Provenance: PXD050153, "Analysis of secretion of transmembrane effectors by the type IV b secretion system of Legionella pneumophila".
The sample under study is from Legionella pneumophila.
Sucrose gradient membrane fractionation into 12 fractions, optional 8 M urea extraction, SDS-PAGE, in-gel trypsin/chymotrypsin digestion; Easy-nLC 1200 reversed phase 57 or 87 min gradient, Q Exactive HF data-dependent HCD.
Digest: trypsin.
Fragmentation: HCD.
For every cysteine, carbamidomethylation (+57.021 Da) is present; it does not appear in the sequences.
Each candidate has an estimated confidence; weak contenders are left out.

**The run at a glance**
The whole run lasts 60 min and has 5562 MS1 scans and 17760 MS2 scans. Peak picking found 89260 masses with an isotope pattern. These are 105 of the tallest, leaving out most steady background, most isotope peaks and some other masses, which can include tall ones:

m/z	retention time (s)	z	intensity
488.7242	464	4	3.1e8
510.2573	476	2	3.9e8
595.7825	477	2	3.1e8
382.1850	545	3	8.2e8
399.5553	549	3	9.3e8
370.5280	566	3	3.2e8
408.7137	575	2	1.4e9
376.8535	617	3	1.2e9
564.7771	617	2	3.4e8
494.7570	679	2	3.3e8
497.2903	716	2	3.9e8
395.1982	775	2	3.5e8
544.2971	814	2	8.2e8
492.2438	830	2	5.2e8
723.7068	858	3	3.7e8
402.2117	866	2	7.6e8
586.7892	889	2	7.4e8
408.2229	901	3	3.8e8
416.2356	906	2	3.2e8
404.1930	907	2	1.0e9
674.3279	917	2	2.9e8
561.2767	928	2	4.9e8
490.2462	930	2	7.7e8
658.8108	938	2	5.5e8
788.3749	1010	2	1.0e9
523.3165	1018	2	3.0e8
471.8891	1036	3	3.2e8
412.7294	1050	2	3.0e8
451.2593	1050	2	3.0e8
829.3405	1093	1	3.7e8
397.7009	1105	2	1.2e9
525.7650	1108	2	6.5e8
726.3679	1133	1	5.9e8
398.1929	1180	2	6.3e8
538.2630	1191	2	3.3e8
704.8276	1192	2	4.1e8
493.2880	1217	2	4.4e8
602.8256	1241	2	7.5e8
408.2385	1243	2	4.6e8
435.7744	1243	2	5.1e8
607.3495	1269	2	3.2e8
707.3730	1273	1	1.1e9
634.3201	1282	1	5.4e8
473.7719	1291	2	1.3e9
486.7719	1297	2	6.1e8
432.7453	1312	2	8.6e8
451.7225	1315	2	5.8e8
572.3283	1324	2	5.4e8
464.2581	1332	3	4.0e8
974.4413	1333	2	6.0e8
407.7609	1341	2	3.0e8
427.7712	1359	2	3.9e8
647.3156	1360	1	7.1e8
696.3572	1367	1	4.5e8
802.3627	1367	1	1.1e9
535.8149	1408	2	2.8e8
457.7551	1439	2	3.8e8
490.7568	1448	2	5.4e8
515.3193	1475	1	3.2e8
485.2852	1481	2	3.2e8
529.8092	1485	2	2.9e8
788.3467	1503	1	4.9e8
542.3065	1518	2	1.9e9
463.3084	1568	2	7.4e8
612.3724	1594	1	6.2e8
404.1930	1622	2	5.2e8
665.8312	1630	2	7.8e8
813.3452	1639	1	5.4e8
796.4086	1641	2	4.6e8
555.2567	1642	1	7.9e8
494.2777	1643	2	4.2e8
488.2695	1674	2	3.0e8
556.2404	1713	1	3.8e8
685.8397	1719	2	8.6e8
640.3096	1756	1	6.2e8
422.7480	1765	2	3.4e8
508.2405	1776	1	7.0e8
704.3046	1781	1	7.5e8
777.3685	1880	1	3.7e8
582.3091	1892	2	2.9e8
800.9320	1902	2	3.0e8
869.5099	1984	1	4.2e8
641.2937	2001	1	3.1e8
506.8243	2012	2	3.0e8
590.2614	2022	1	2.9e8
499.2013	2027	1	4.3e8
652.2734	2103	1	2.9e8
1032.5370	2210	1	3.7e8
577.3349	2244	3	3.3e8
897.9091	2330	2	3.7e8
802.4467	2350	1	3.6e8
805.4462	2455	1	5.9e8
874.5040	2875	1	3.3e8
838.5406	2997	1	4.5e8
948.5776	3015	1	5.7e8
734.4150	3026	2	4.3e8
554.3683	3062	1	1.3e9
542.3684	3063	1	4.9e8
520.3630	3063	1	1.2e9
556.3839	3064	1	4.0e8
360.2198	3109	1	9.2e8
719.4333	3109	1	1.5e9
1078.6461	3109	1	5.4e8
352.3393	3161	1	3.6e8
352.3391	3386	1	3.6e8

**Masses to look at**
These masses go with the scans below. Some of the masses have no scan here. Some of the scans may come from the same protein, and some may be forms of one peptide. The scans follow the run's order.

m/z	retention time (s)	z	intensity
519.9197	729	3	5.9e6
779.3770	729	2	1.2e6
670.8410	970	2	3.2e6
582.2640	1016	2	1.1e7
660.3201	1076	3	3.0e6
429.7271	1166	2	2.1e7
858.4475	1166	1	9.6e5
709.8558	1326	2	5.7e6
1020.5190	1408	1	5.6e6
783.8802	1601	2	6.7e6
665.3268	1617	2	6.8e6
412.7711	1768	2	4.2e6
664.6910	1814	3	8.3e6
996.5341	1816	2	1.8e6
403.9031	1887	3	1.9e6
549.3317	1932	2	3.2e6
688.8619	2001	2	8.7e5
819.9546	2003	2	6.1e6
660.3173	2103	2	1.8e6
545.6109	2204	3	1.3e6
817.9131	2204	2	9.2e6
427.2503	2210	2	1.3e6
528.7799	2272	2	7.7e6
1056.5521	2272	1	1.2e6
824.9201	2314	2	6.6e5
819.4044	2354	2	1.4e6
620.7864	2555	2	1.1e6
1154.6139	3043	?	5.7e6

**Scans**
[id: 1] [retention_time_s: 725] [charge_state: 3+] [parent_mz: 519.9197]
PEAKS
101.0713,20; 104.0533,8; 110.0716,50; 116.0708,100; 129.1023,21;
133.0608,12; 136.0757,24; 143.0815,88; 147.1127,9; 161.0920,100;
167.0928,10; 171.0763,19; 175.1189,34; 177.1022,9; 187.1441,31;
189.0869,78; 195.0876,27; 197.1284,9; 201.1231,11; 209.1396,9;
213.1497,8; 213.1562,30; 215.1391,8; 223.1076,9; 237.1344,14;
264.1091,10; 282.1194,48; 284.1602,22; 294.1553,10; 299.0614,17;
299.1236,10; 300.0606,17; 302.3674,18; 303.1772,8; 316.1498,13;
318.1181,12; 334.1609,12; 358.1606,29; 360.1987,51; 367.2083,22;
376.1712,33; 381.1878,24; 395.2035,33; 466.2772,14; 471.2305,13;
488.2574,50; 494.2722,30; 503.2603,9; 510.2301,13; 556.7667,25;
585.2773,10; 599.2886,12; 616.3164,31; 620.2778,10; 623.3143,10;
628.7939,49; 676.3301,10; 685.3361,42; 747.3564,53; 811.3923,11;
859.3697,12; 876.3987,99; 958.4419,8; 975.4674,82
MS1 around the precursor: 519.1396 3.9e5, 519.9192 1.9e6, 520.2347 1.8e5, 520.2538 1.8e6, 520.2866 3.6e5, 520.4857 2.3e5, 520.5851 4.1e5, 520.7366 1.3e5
Marked peaks:
imm(Q): 101.07
imm(M): 104.05
imm(H): 110.07
a2: 161.09
GH-CO internal: 167.09
b2-H2O: 171.08
y1: 175.12
TL-CO internal: 187.14
b2: 189.09
GH internal: 195.09
TL-H2O internal: 197.13
LS internal: 201.12
HV-CO internal: 209.14
TL internal: 215.14
HV internal: 237.13
SGH-H2O internal: 264.11
SGH internal: 282.12
b3-H2O: 284.16
GHV internal: 294.16
y2: 303.18
y3: 360.20
SGHV internal: 381.19
LSGH internal: 395.20
y4-NH3: 471.23
y4: 488.26
y9(2+): 556.77
y10(2+): 585.28
y5-NH3: 599.29
y5: 616.32
y11-NH3(2+): 620.28
y11(2+): 628.79
y12-H2O(2+): 676.33
y12(2+): 685.34
y6: 747.36
b8: 811.39
y7-NH3: 859.37
y7: 876.40
y8-NH3: 958.44
y8: 975.47
Top hit: STLSGHVEMQQGQR [firm]

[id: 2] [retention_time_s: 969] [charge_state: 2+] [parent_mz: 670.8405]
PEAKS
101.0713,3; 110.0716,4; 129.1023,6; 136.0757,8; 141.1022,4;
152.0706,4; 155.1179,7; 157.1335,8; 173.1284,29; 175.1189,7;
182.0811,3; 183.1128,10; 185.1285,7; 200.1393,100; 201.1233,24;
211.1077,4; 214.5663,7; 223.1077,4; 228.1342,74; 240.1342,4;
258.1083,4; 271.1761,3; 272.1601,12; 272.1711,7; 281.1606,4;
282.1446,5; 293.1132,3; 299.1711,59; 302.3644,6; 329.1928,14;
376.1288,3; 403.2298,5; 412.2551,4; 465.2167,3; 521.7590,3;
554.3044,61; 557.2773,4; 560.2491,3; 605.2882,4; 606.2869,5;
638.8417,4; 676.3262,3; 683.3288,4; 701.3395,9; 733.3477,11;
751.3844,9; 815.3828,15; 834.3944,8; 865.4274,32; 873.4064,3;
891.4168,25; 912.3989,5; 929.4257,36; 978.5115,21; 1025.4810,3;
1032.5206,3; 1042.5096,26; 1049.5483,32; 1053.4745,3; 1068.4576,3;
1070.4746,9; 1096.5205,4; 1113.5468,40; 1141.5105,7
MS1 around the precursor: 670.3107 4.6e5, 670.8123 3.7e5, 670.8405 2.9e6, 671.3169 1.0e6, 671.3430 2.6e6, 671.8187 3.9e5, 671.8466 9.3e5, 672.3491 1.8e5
Marked peaks:
imm(Q): 101.07
IA-CO internal: 157.13
y1: 175.12
IA internal: 185.13
a2: 200.14
b2-NH3: 211.11
b2: 228.13
a3: 271.18
y2: 272.17
b3-H2O: 281.16
b3-NH3: 282.14
b3: 299.17
y3: 329.19
NNM[Oxidation] internal: 376.13
b4: 412.26
y8(2+): 465.22
y9(2+): 521.76
y5: 554.30
y10(2+): 557.28
parent-CH4SO(2+): 638.84
y6: 701.34
y7-CH4SO: 751.38
y7: 815.38
y8-CH4SO: 865.43
y8-NH3: 912.40
y8: 929.43
y9-CH4SO: 978.51
y9-NH3: 1025.48
y9: 1042.51
y10-CH4SO: 1049.55
y10-NH3: 1096.52
y10: 1113.55
Top hit: NIALNNM[Oxidation]PQGPR [firm]

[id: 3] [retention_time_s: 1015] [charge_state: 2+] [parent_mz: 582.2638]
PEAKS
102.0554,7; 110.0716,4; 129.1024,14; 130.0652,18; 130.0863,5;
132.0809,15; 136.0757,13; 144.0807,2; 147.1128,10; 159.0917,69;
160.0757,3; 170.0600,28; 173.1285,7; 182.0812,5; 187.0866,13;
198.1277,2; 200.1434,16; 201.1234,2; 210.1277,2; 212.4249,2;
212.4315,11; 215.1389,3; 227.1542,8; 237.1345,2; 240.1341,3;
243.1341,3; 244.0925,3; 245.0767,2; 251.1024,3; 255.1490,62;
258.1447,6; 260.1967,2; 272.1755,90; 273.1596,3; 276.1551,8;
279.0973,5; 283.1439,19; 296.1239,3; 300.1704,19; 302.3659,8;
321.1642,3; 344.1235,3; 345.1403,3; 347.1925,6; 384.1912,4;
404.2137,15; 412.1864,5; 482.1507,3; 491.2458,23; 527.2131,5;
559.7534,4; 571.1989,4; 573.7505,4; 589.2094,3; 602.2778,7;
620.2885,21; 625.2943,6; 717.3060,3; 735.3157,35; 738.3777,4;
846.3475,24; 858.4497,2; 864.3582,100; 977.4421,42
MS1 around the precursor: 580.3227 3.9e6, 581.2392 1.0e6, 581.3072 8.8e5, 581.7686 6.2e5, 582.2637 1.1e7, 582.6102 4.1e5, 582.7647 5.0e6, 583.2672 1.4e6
Marked peaks:
imm(E): 102.06
y1-H2O: 129.10
y1-NH3: 130.09
y1: 147.11
imm(W): 159.09
LE-CO internal: 215.14
LE internal: 243.13
ED internal: 245.08
y2-H2O: 258.14
a2: 272.18
y2: 276.16
b2: 300.17
ESGA internal: 345.14
y3: 347.19
y4: 404.21
y5: 491.25
parent-NH3(2+): 573.75
y6-H2O: 602.28
y6: 620.29
y7-H2O: 717.31
y7: 735.32
y8-H2O: 846.35
y8: 864.36
y9: 977.44
Top hit: WLEDESGAEK [firm]

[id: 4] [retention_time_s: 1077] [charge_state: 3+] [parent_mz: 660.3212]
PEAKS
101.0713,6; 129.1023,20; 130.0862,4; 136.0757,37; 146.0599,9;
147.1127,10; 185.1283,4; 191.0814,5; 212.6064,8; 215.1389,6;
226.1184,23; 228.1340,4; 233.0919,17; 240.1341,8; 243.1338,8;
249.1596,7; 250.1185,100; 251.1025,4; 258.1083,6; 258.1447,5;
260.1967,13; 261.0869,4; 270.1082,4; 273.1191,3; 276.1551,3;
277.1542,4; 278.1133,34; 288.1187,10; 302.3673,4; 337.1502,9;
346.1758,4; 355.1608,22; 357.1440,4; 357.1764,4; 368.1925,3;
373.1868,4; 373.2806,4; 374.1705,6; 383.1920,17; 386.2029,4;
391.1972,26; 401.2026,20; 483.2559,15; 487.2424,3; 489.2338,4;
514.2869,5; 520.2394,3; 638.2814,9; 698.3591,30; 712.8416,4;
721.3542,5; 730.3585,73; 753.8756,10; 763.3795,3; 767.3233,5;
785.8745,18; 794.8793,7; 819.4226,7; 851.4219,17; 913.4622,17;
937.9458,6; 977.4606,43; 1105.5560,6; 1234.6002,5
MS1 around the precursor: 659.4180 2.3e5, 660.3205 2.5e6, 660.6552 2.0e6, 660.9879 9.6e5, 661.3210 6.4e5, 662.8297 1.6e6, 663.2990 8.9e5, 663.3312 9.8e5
Marked peaks:
imm(Q): 101.07
y1-H2O: 129.10
y1-NH3: 130.09
imm(Y): 136.08
y1: 147.11
LE-CO internal: 215.14
PQ internal: 226.12
LE internal: 243.13
YL-CO internal: 249.16
a2: 250.12
QE internal: 258.11
y2-H2O: 258.14
b2-NH3: 261.09
y2: 276.16
YL internal: 277.15
b2: 278.11
EPQ-H2O internal: 337.15
EPQ internal: 355.16
b3-H2O: 373.19
b3-NH3: 374.17
y3-H2O: 386.20
b3: 391.20
PQEK internal: 483.26
y8(2+): 489.23
b4: 520.24
y5: 638.28
y12-CH4SO(2+): 698.36
y12-H2O(2+): 721.35
y12(2+): 730.36
y6: 767.32
y13-H2O(2+): 785.87
y13(2+): 794.88
y14-CH4SO(2+): 819.42
y14(2+): 851.42
y8-CH4SO: 913.46
y8: 977.46
y9: 1105.56
y10: 1234.60
Top hit: NYLEPQEKPLESM[Oxidation]QEK [firm]

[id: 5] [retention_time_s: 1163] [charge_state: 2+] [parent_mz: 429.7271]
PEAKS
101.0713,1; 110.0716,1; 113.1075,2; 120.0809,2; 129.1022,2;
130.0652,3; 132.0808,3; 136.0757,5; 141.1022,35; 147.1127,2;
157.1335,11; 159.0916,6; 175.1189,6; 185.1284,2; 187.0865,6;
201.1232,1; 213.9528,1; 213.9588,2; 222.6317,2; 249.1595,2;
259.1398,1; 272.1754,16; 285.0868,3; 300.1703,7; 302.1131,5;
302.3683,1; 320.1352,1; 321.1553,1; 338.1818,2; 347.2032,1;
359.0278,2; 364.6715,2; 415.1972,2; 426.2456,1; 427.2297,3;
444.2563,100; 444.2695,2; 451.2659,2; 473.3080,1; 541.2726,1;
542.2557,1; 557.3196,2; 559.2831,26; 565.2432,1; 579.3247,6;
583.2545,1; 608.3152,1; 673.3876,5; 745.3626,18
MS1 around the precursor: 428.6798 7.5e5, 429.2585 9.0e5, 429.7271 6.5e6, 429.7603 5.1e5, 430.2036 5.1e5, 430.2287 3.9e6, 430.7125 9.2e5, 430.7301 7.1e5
Marked peaks:
imm(W): 159.09
y1: 175.12
y4(2+): 222.63
y2-NH3: 259.14
a2: 272.18
b2: 300.17
WD internal: 302.11
y3: 347.20
y6-NH3(2+): 364.67
b3: 415.20
y4-H2O: 426.25
y4-NH3: 427.23
y4: 444.26
y5-H2O: 541.27
y5-NH3: 542.26
y5: 559.28
y6: 745.36
Top hit: IWDPATR [firm]

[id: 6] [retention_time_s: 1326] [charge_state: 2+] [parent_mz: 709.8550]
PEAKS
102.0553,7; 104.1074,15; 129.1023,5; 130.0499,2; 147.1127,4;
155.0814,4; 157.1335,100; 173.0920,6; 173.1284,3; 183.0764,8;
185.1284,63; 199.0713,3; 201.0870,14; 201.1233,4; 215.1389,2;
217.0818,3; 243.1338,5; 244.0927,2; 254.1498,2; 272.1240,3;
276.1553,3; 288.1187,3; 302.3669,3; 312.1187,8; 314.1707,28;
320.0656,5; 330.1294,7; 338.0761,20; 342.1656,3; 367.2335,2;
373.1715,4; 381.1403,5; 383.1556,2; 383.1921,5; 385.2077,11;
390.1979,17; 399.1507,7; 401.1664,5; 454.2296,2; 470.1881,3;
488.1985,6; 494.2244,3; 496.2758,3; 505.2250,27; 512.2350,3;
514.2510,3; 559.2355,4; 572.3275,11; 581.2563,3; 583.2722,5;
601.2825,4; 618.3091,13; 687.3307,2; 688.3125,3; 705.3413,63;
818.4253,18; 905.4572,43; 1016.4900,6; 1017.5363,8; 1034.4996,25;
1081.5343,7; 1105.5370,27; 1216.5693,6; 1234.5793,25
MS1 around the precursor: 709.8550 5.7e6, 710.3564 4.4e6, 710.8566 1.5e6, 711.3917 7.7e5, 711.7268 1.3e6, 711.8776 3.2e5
Marked peaks:
imm(E): 102.06
y1-H2O: 129.10
y1: 147.11
a2: 157.13
EA-CO internal: 173.09
SI-CO internal: 173.13
EA-H2O internal: 183.08
b2: 185.13
ES-H2O internal: 199.07
EA internal: 201.09
SI internal: 201.12
IE-CO internal: 215.14
ES internal: 217.08
IE internal: 243.13
NE internal: 244.09
y2: 276.16
AES internal: 288.12
EAE-H2O internal: 312.12
b3: 314.17
EAE internal: 330.13
y3-NH3: 373.17
b4: 385.21
y3: 390.20
y4-NH3: 488.20
y4: 505.23
b5: 514.25
b6-H2O: 583.27
b6: 601.28
y5: 618.31
y6-H2O: 687.33
y6-NH3: 688.31
y6: 705.34
y7: 818.43
y8: 905.46
y9-H2O: 1016.49
y9: 1034.50
y10: 1105.54
y11-H2O: 1216.57
y11: 1234.58
Top hit: AIEAESISIDNEK [firm]

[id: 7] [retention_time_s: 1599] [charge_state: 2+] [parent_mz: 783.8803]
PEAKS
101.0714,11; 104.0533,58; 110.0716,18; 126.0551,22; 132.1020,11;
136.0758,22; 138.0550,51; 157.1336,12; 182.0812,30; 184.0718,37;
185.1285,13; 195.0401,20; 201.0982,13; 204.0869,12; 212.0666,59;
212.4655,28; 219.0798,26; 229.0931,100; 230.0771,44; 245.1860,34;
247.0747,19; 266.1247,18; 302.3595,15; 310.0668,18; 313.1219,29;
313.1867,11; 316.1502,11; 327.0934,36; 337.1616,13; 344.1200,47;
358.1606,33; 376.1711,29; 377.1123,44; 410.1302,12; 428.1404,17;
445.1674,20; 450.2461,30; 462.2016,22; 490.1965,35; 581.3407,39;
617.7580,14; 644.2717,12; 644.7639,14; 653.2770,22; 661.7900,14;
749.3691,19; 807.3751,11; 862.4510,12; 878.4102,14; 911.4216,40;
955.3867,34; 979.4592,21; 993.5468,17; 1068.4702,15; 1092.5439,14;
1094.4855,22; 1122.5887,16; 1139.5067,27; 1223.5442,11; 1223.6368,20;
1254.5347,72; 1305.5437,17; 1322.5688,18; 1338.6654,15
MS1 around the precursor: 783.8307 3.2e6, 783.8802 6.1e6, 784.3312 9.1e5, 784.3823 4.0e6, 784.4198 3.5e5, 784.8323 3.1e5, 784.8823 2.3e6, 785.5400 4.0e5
Marked peaks:
imm(Q): 101.07
imm(H): 110.07
y1: 132.10
a2: 201.10
b2-NH3: 212.07
b2: 229.09
y2: 245.19
QAI internal: 313.19
b3-NH3: 327.09
HQA internal: 337.16
b3: 344.12
b4-NH3: 428.14
b4: 445.17
ALHQ internal: 450.25
y5: 581.34
b11-NH3(2+): 617.76
b12-NH3(2+): 653.28
b12(2+): 661.79
y9: 993.55
y10: 1122.59
y11: 1223.64
b12-NH3: 1305.54
b12: 1322.57
y12: 1338.67
Top hit: NNDTENNALHQAIL [firm]

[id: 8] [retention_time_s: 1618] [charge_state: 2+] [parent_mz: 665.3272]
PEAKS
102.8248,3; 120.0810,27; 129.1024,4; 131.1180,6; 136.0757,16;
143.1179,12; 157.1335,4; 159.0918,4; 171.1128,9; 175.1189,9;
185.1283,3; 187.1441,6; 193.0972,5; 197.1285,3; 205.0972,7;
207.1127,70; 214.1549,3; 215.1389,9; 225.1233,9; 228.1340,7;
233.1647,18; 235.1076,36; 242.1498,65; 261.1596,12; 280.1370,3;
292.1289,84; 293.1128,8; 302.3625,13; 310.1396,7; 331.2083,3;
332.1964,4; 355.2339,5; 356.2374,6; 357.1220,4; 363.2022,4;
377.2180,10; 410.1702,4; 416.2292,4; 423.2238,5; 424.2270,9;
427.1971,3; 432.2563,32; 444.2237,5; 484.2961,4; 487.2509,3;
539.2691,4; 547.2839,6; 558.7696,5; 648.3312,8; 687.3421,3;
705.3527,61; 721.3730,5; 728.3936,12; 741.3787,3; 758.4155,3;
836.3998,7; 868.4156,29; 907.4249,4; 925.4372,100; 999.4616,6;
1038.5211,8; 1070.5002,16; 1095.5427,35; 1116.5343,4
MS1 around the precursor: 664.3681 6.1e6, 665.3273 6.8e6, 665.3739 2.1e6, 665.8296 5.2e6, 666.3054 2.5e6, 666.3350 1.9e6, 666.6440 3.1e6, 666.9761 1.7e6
Marked peaks:
imm(F): 120.08
imm(Y): 136.08
GL-CO internal: 143.12
GL internal: 171.11
y1: 175.12
FG internal: 205.10
a2: 207.11
GLG internal: 228.13
b2: 235.11
b3: 292.13
y3: 331.21
y4: 432.26
b5-H2O: 444.22
y11-H2O(2+): 539.27
y5: 547.28
y6: 648.33
y7-H2O: 687.34
y7: 705.35
y8: 868.42
y9-H2O: 907.42
y9: 925.44
y10: 1038.52
y11: 1095.54
Top hit: SFGLGYGTDTGVR [firm]

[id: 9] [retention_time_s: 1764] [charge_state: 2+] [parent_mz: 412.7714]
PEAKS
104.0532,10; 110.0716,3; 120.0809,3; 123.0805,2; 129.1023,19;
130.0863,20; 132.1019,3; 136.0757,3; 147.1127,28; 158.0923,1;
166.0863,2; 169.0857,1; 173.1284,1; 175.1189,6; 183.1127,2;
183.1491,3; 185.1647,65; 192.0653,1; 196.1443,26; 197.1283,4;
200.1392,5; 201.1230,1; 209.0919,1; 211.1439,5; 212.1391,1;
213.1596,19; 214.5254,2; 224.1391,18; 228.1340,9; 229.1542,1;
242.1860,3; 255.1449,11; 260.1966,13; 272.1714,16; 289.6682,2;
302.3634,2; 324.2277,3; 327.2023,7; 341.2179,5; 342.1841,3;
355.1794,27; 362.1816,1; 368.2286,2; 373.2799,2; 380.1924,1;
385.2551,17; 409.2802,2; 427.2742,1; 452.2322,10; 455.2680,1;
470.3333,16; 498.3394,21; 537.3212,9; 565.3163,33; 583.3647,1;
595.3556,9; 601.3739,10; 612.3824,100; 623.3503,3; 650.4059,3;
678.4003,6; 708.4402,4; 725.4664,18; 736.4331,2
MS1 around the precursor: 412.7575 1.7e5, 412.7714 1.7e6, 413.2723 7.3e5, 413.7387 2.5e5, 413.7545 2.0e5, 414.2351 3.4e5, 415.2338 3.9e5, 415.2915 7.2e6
Marked peaks:
y1-NH3: 158.09
y1: 175.12
LP-CO internal: 183.15
a2: 185.16
LN-CO internal: 200.14
LP internal: 211.14
b2: 213.16
LN internal: 228.13
y2-NH3: 255.14
y2: 272.17
LLP internal: 324.23
b3: 327.20
LNL internal: 341.22
y3-NH3: 368.23
y3: 385.26
y4: 498.34
y5-NH3: 595.36
y5: 612.38
y6-NH3: 708.44
y6: 725.47
Top hit: VLNLLPR [firm]

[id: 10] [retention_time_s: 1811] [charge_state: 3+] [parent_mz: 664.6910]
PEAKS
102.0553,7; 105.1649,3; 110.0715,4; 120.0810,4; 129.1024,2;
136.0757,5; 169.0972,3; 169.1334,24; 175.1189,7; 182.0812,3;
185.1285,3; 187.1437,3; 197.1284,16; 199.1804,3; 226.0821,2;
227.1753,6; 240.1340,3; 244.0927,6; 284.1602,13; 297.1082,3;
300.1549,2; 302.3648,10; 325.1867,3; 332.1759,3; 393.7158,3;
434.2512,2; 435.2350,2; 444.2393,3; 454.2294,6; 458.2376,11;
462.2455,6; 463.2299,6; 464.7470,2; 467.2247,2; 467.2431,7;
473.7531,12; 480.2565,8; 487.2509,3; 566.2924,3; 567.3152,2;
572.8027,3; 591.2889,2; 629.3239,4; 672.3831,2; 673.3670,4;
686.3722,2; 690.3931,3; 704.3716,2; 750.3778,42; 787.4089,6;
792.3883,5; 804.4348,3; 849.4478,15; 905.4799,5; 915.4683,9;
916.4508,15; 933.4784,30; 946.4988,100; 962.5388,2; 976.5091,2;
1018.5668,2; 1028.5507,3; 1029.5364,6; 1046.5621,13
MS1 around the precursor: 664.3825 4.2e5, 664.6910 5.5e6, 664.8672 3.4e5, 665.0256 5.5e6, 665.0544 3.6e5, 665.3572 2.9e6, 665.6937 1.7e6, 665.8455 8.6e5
Marked peaks:
imm(E): 102.06
imm(H): 110.07
imm(Y): 136.08
PV-CO internal: 169.13
y1: 175.12
PV internal: 197.13
NE-H2O internal: 226.08
NE internal: 244.09
PVS internal: 284.16
b3-H2O: 325.19
y5(2+): 332.18
b7-H2O(2+): 393.72
PINE internal: 454.23
b8-H2O(2+): 458.24
b4-H2O: 462.25
b4-NH3: 463.23
y8-H2O(2+): 464.75
y3: 467.22
b8(2+): 467.24
y8(2+): 473.75
b4: 480.26
y4: 566.29
PINEI internal: 567.32
b6-H2O: 672.38
b6-NH3: 673.37
b6: 690.39
y6: 750.38
b7-NH3: 787.41
b7: 804.43
y7: 849.45
a8: 905.48
b8-H2O: 915.47
b8-NH3: 916.45
b8: 933.48
y8: 946.50
a9: 1018.57
b9-H2O: 1028.55
b9-NH3: 1029.54
b9: 1046.56
Top hit: QTLHPINEIPVSPVYER [firm]

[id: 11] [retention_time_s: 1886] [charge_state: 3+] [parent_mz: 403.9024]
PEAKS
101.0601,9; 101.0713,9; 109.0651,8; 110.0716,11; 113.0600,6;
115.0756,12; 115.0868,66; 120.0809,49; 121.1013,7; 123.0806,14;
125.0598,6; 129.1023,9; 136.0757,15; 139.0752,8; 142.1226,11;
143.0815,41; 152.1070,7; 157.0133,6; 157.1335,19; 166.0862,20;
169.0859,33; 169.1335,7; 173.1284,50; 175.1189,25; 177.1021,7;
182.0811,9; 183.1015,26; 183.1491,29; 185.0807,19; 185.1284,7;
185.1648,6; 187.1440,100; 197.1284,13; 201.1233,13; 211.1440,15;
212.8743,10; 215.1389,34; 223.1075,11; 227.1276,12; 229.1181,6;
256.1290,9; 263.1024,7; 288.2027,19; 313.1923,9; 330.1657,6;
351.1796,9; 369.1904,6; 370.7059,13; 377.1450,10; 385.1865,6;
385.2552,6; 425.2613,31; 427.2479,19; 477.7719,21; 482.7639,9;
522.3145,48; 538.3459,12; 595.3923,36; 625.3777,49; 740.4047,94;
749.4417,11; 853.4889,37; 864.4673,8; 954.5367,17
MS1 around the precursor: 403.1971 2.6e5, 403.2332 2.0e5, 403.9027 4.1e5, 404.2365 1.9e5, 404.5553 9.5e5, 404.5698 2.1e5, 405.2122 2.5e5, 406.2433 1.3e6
Marked peaks:
imm(H): 110.07
a2: 115.09
b2: 143.08
y1: 175.12
y2: 288.20
y5(2+): 313.19
TLD internal: 330.17
y6(2+): 370.71
y3: 425.26
y7(2+): 427.25
y8(2+): 477.77
y4: 538.35
y5: 625.38
y6: 740.40
y7: 853.49
y8: 954.54
Top hit: AALTLDSLHLR [firm]

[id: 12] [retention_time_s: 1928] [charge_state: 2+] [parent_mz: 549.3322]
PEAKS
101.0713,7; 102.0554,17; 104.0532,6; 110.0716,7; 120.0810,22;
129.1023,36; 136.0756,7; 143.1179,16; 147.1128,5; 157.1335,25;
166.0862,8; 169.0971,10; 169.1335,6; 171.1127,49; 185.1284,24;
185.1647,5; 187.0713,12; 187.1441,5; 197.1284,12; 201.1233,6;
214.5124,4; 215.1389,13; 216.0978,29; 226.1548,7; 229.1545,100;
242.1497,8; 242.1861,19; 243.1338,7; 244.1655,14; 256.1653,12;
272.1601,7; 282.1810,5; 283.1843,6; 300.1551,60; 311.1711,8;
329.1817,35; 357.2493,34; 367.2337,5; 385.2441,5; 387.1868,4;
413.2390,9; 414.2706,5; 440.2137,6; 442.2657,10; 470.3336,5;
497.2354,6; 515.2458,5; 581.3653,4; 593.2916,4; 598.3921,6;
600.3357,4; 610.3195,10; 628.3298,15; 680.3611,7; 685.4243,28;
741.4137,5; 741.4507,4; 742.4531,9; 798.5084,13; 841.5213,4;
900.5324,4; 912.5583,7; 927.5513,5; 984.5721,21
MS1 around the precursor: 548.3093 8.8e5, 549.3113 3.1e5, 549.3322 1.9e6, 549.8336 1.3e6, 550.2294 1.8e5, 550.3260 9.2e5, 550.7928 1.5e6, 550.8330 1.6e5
Marked peaks:
imm(Q): 101.07
imm(E): 102.06
a2: 143.12
b2: 171.11
GE internal: 187.07
LS internal: 201.12
EL-CO internal: 215.14
SQ internal: 216.10
KP internal: 226.15
y2: 229.15
QI internal: 242.15
IK internal: 242.19
EL internal: 243.13
a3: 272.16
b3: 300.16
LSQ-H2O internal: 311.17
LSQ internal: 329.18
y3: 357.25
a4: 385.24
GELS internal: 387.19
b4: 413.24
LSQI internal: 442.27
y4: 470.33
y5-NH3: 581.37
y5: 598.39
a6: 600.34
b6-H2O: 610.32
b6: 628.33
y6: 685.42
b7: 741.41
y7: 798.51
y8: 927.55
y9: 984.57
Top hit: LGELSQIKPL [firm]

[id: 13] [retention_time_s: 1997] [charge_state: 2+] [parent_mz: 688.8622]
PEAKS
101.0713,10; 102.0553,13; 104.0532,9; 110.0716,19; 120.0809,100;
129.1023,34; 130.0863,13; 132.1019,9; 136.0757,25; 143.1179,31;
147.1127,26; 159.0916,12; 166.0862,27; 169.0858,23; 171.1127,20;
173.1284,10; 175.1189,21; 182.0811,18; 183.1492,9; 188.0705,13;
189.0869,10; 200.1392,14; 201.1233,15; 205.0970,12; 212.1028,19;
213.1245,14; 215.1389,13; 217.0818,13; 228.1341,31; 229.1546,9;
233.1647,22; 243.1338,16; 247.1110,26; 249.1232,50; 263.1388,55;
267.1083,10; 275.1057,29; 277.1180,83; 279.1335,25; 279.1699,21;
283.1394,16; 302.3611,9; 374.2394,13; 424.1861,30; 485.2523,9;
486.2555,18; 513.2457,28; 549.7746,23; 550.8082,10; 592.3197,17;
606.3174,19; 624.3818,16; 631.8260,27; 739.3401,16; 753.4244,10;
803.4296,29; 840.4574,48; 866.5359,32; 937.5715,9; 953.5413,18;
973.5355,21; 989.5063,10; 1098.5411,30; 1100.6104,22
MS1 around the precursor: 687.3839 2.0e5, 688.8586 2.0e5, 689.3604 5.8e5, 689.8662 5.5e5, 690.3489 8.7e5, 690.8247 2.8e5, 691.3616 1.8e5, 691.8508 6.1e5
Marked peaks:
imm(E): 102.06
imm(H): 110.07
imm(F): 120.08
y1-H2O: 129.10
y1-NH3: 130.09
y1: 147.11
a2: 249.12
b2: 277.12
y3: 374.24
b3: 424.19
y9(2+): 550.81
y5: 624.38
y6: 753.42
y7: 840.46
y8: 953.54
y9: 1100.61
Top hit: FEFISEHINLK [good]

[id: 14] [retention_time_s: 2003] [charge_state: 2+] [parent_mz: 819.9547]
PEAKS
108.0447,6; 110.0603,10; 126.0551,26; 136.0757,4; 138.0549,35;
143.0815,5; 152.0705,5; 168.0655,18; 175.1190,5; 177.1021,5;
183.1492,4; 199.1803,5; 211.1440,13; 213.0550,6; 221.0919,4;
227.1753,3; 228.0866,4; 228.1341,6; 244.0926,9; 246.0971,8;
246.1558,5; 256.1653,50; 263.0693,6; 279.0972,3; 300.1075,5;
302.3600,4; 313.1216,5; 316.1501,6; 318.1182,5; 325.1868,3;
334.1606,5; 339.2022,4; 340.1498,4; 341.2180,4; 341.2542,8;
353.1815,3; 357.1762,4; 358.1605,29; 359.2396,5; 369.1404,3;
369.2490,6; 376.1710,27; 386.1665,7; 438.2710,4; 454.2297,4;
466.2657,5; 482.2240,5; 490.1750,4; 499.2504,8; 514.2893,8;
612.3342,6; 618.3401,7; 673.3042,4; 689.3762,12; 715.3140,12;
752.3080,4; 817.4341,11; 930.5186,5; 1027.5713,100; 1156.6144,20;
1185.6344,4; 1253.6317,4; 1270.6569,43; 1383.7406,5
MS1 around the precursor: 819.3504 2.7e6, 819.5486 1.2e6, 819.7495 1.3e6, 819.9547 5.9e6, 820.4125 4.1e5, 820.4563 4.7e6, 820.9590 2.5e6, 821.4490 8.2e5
Marked peaks:
b2: 143.08
y1: 175.12
PI-CO internal: 183.15
LI-CO internal: 199.18
PI internal: 211.14
LI internal: 227.18
IN internal: 228.13
NE internal: 244.09
y2: 246.16
b3: 256.17
PIQ internal: 339.20
LIN internal: 341.22
a4: 341.25
INE internal: 357.18
y3: 359.24
b4: 369.25
INEP internal: 454.23
b5-NH3: 466.27
y9(2+): 514.29
b6: 612.33
y5: 618.34
y6: 689.38
y7: 817.43
y8: 930.52
y9: 1027.57
y10: 1156.61
y11-NH3: 1253.63
y11: 1270.66
y12: 1383.74
Top hit: AALINEPIQACVIAR [firm]

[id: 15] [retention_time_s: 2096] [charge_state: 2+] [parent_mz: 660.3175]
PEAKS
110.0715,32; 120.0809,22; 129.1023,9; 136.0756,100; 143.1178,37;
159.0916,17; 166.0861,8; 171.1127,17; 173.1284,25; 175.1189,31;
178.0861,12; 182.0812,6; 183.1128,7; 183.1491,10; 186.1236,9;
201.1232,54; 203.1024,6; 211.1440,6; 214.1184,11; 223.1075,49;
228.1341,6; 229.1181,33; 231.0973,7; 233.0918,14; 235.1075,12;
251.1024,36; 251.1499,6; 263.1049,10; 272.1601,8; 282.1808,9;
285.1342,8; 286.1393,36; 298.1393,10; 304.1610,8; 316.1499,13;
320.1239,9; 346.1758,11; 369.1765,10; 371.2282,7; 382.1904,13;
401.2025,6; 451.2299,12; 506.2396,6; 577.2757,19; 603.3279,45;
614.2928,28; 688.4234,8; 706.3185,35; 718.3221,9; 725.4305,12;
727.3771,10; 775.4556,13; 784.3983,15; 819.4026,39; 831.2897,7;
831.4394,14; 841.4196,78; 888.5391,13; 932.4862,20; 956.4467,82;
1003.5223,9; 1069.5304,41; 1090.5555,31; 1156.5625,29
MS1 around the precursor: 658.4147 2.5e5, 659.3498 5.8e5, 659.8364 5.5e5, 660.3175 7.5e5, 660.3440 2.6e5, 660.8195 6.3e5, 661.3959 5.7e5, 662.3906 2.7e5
Marked peaks:
imm(F): 120.08
imm(Y): 136.08
GL-CO internal: 143.12
GL internal: 171.11
SL-CO internal: 173.13
y1: 175.12
SL-H2O internal: 183.11
SL internal: 201.12
a2: 223.11
GGL internal: 228.13
LD internal: 229.12
b2-H2O: 233.09
b2: 251.10
LDG internal: 286.14
SLD-H2O internal: 298.14
y2: 304.16
SLD internal: 316.15
b3-H2O: 346.18
y3: 451.23
y4: 614.29
y5: 727.38
y6: 784.40
y7: 841.42
y8: 956.45
y9: 1069.53
y10: 1156.56
Top hit: YSLDGGLYFER [firm]

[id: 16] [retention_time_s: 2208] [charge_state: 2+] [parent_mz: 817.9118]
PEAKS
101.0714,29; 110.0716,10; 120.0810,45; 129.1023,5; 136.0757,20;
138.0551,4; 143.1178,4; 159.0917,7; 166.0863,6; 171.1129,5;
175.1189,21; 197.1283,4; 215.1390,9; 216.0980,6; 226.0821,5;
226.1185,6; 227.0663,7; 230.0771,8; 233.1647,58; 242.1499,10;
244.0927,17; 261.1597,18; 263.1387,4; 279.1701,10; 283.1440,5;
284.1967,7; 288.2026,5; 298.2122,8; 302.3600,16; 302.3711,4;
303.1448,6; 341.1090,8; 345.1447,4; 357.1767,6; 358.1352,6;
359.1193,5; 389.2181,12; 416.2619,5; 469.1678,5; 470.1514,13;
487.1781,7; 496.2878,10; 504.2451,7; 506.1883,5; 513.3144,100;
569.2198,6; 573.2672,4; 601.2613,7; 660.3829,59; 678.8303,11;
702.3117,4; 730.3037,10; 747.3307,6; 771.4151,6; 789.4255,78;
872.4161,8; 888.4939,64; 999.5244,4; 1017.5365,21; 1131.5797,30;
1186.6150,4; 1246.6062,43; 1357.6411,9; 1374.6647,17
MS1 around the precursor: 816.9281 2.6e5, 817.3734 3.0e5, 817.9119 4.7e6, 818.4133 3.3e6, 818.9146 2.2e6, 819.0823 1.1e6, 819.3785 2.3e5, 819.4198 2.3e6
Marked peaks:
imm(Q): 101.07
imm(F): 120.08
y1: 175.12
QD-CO internal: 216.10
PQ internal: 226.12
DN internal: 230.08
a2: 233.16
LQ internal: 242.15
QD internal: 244.09
b2: 261.16
y2: 288.20
DNE-H2O internal: 341.11
LQD internal: 357.18
QDN internal: 358.14
DNE internal: 359.12
b3: 389.22
y3: 416.26
QDNE internal: 487.18
y4-NH3: 496.29
b4: 504.25
y4: 513.31
b5-NH3: 601.26
y5: 660.38
y11-H2O(2+): 678.83
b6-NH3: 730.30
b6: 747.33
y6-H2O: 771.42
y6: 789.43
y7: 888.49
y8-H2O: 999.52
y8: 1017.54
y9: 1131.58
y10: 1246.61
y11-NH3: 1357.64
y11: 1374.66
Top hit: FLQDNEVEFPQIR [firm]

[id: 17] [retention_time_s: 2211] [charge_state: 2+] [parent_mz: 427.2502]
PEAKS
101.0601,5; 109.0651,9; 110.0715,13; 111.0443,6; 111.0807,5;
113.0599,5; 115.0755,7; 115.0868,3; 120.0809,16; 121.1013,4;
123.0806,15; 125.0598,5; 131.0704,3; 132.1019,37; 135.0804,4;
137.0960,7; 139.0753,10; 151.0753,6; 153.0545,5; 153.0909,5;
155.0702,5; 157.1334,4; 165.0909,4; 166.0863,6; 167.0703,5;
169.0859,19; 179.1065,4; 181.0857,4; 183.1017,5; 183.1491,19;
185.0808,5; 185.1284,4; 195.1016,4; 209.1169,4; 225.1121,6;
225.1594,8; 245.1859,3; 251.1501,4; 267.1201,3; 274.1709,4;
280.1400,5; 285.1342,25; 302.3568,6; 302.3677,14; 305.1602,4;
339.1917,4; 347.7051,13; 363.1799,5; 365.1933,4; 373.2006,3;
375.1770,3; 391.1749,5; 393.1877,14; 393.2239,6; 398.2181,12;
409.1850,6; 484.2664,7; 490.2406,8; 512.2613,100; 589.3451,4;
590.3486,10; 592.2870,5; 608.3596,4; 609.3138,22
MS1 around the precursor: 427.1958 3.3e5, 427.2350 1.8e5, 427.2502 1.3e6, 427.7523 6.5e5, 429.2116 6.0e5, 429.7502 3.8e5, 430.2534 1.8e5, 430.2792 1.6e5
Marked peaks:
imm(H): 110.07
imm(F): 120.08
y1: 132.10
y2: 245.19
HL internal: 251.15
b2: 285.13
b5(2+): 305.16
HLN internal: 365.19
b3: 398.22
a4: 484.27
b4: 512.26
b5-NH3: 592.29
b5: 609.31
Top hit: FHLNPIL [good]

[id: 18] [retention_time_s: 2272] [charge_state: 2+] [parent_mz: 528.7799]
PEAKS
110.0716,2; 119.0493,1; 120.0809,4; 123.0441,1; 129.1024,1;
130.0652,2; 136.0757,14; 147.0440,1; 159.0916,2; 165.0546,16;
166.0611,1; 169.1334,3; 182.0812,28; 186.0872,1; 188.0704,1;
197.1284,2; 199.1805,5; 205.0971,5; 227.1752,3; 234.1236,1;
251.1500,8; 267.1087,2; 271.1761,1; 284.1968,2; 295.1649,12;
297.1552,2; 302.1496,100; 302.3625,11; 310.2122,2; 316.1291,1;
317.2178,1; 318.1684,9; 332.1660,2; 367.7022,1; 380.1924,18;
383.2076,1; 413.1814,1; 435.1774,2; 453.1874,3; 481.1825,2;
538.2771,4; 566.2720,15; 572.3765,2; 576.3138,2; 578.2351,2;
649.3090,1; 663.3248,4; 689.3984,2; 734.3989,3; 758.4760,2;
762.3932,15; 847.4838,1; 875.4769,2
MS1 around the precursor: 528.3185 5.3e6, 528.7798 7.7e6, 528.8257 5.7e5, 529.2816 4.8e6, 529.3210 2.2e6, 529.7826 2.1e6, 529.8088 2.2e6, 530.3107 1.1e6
Marked peaks:
imm(H): 110.07
imm(Y): 136.08
imm(W): 159.09
y1: 182.08
b2: 251.15
y2: 295.16
PVL internal: 310.21
b5(2+): 332.17
b3: 380.19
WPV internal: 383.21
EWP internal: 413.18
HEW-H2O internal: 435.18
HEW internal: 453.19
a4: 538.28
b4: 566.27
b5: 663.32
a6: 734.40
b6: 762.39
a7: 847.48
b7: 875.48
Top hit: IHEWPVLY [firm]

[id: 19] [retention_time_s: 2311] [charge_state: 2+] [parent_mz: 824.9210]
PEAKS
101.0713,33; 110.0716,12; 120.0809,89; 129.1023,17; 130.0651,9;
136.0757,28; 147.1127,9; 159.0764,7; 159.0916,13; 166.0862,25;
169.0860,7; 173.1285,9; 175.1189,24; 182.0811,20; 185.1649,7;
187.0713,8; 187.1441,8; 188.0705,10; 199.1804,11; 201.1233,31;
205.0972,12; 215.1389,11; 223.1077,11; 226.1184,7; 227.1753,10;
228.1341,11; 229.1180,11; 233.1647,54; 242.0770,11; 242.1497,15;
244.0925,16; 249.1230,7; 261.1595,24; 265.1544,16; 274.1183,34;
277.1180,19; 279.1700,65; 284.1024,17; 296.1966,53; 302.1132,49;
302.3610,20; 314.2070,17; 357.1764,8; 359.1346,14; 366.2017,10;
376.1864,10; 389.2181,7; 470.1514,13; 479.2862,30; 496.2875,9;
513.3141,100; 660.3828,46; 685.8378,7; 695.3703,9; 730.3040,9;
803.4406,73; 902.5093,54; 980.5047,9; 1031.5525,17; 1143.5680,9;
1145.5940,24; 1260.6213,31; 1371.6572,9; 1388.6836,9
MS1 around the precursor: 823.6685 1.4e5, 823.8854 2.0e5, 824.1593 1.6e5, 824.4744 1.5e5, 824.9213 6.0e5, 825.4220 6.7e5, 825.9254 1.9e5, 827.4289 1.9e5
Relative to scan 16, this peptide measures about 14.02 Da heavier. Recurring here: scan 16's b2, b3, y1, y4 and y5. Shifted by that mass: that scan's y6 to 803.44, y7 to 902.51, y8 to 1031.55, y9 to 1145.59, y10 to 1260.62.
Marked peaks:
imm(Q): 101.07
imm(F): 120.08
y1: 175.12
EV-CO internal: 201.12
PQ internal: 226.12
EV internal: 229.12
a2: 233.16
LQ internal: 242.15
QD internal: 244.09
b2: 261.16
LQD internal: 357.18
b3: 389.22
y4-NH3: 496.29
y4: 513.31
y5: 660.38
y11-H2O(2+): 685.84
b6-NH3: 730.30
y6: 803.44
y7: 902.51
y8: 1031.55
y9: 1145.59
y10: 1260.62
y11-NH3: 1371.66
y11: 1388.68
Top hit: FLQDNEVE[Methyl]FPQIR [good]

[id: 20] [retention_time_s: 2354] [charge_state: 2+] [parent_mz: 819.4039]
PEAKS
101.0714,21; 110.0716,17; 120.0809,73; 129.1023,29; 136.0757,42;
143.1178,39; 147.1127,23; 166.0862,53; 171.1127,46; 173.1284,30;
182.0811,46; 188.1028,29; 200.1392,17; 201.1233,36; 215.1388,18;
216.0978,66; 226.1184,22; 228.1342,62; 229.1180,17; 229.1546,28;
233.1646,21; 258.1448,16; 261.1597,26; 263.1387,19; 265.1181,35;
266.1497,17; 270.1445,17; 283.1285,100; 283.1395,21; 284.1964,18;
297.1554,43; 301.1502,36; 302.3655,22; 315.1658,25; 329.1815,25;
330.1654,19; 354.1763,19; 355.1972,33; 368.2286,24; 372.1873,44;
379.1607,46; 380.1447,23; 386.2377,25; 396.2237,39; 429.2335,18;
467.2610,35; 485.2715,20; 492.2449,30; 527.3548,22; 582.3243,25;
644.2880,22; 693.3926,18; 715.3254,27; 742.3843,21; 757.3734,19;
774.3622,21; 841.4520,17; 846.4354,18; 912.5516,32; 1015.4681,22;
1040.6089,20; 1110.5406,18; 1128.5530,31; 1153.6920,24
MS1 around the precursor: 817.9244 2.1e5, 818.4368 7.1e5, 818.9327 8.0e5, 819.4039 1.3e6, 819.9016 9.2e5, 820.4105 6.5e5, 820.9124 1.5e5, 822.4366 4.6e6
Marked peaks:
imm(Y): 136.08
a2: 143.12
b2: 171.11
y1: 182.08
NT-CO internal: 188.10
a3: 200.14
NT internal: 216.10
b3: 228.13
LGS internal: 258.14
y2-H2O: 265.12
y2: 283.13
GIL internal: 284.20
b4-H2O: 297.16
b4: 315.17
LNT internal: 329.18
PSGI internal: 355.20
y3-H2O: 379.16
y3-NH3: 380.14
b5-H2O: 396.22
b6-H2O: 467.26
b6: 485.27
y4-H2O: 492.24
PSGILN internal: 582.32
b9: 774.36
y8-H2O: 846.44
b12: 1015.47
b13-H2O: 1110.54
b13: 1128.55
Top hit: GLGSVASSDPSGILNTY [firm]

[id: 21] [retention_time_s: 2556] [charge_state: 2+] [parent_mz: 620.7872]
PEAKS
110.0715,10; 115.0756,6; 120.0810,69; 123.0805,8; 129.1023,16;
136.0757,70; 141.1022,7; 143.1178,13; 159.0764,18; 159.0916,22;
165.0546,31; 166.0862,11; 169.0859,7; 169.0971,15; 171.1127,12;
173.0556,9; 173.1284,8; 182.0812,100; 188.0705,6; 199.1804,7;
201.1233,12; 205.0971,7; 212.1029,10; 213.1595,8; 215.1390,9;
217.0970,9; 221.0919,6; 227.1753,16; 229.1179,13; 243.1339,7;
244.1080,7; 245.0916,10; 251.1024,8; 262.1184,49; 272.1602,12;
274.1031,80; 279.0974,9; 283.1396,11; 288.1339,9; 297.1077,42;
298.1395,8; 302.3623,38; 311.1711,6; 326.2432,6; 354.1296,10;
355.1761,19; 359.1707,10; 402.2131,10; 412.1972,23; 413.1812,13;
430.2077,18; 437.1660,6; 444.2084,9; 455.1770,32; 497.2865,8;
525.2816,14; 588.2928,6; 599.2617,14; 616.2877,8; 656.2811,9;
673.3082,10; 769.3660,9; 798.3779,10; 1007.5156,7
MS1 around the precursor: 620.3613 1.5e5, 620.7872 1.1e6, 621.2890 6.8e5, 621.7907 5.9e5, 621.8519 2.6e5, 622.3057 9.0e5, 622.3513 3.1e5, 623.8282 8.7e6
Marked peaks:
imm(F): 120.08
imm(Y): 136.08
PA-CO internal: 141.10
GI-CO internal: 143.12
TG internal: 159.08
imm(W): 159.09
PA internal: 169.10
GI internal: 171.11
GD internal: 173.06
y1: 182.08
NP internal: 212.10
IT internal: 215.14
b2-H2O: 244.11
b2-NH3: 245.09
b2: 262.12
GIT internal: 272.16
TGD internal: 274.10
y2-H2O: 279.10
NPA internal: 283.14
y2: 297.11
y3: 354.13
PAW internal: 355.18
b3: 359.17
a4: 402.21
b4-H2O: 412.20
b4-NH3: 413.18
b4: 430.21
y4-H2O: 437.17
y4: 455.18
PAWGI internal: 525.28
a5: 588.29
b5-NH3: 599.26
b5: 616.29
b6-NH3: 656.28
b6: 673.31
b7-NH3: 769.37
Top hit: FNPAWGITGDY [firm]

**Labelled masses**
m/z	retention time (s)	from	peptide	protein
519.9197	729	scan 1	STLSGHVEMQQGQR	lptD
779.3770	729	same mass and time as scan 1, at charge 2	STLSGHVEMQQGQR	lptD
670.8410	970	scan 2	NIALNNM[Oxidation]PQGPR	lptD
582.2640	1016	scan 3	WLEDESGAEK	lptD
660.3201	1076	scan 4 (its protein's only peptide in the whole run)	NYLEPQEKPLESM[Oxidation]QEK	Transmembrane protein (A0A2S6F742) (rests on one peptide)
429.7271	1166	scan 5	IWDPATR	lptD
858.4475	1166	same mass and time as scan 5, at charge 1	IWDPATR	lptD
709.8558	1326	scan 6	AIEAESISIDNEK	lptD
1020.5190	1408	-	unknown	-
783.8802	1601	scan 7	NNDTENNALHQAIL	lptD
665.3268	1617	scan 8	SFGLGYGTDTGVR	Translocation and assembly module subunit TamA (A0A2S6F6G5)
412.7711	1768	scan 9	VLNLLPR	ubiG
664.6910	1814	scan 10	QTLHPINEIPVSPVYER	lptD
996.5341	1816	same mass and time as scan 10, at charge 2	QTLHPINEIPVSPVYER	lptD
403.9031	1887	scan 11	AALTLDSLHLR	Translocation and assembly module subunit TamA (A0A2S6F6G5)
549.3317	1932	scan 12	LGELSQIKPL	Translocation and assembly module subunit TamA (A0A2S6F6G5)
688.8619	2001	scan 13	FEFISEHINLK	ubiG
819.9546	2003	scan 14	AALINEPIQACVIAR	lptD
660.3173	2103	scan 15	YSLDGGLYFER	lptD
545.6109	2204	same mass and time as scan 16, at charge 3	FLQDNEVEFPQIR	lptD
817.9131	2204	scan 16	FLQDNEVEFPQIR	lptD
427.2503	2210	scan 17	FHLNPIL	lptD
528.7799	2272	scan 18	IHEWPVLY	lptD
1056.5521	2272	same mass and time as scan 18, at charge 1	IHEWPVLY	lptD
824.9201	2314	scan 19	FLQDNEVE[Methyl]FPQIR	lptD
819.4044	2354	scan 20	GLGSVASSDPSGILNTY	lptD
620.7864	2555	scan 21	FNPAWGITGDY	lptD
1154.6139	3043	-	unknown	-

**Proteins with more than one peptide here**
- Scans 1, 2, 3, 5, 6, 7, 10, 14, 15, 16, 17, 18, 19, 20 and 21: 14 peptides of LPS-assembly protein LptD (lptD, Q5ZYR4). These scans cover residues 22-36, 96-109, 212-224, 236-243, 331-343, 417-433, 469-487, 531-541, 612-621, 674-691, 727-740 and 812-828 of its 839 residues.
- Scans 8, 11 and 12: 3 peptides of Translocation and assembly module subunit TamA (JBJ86_07910, A0A2S6F6G5). These scans cover residues 44-53, 261-273 and 426-436 of its 562 residues.
- Scans 9 and 13: 2 peptides of Ubiquinone biosynthesis O-methyltransferase (ubiG, Q5ZUU3). These scans cover residues 41-51 and 169-175 of its 230 residues.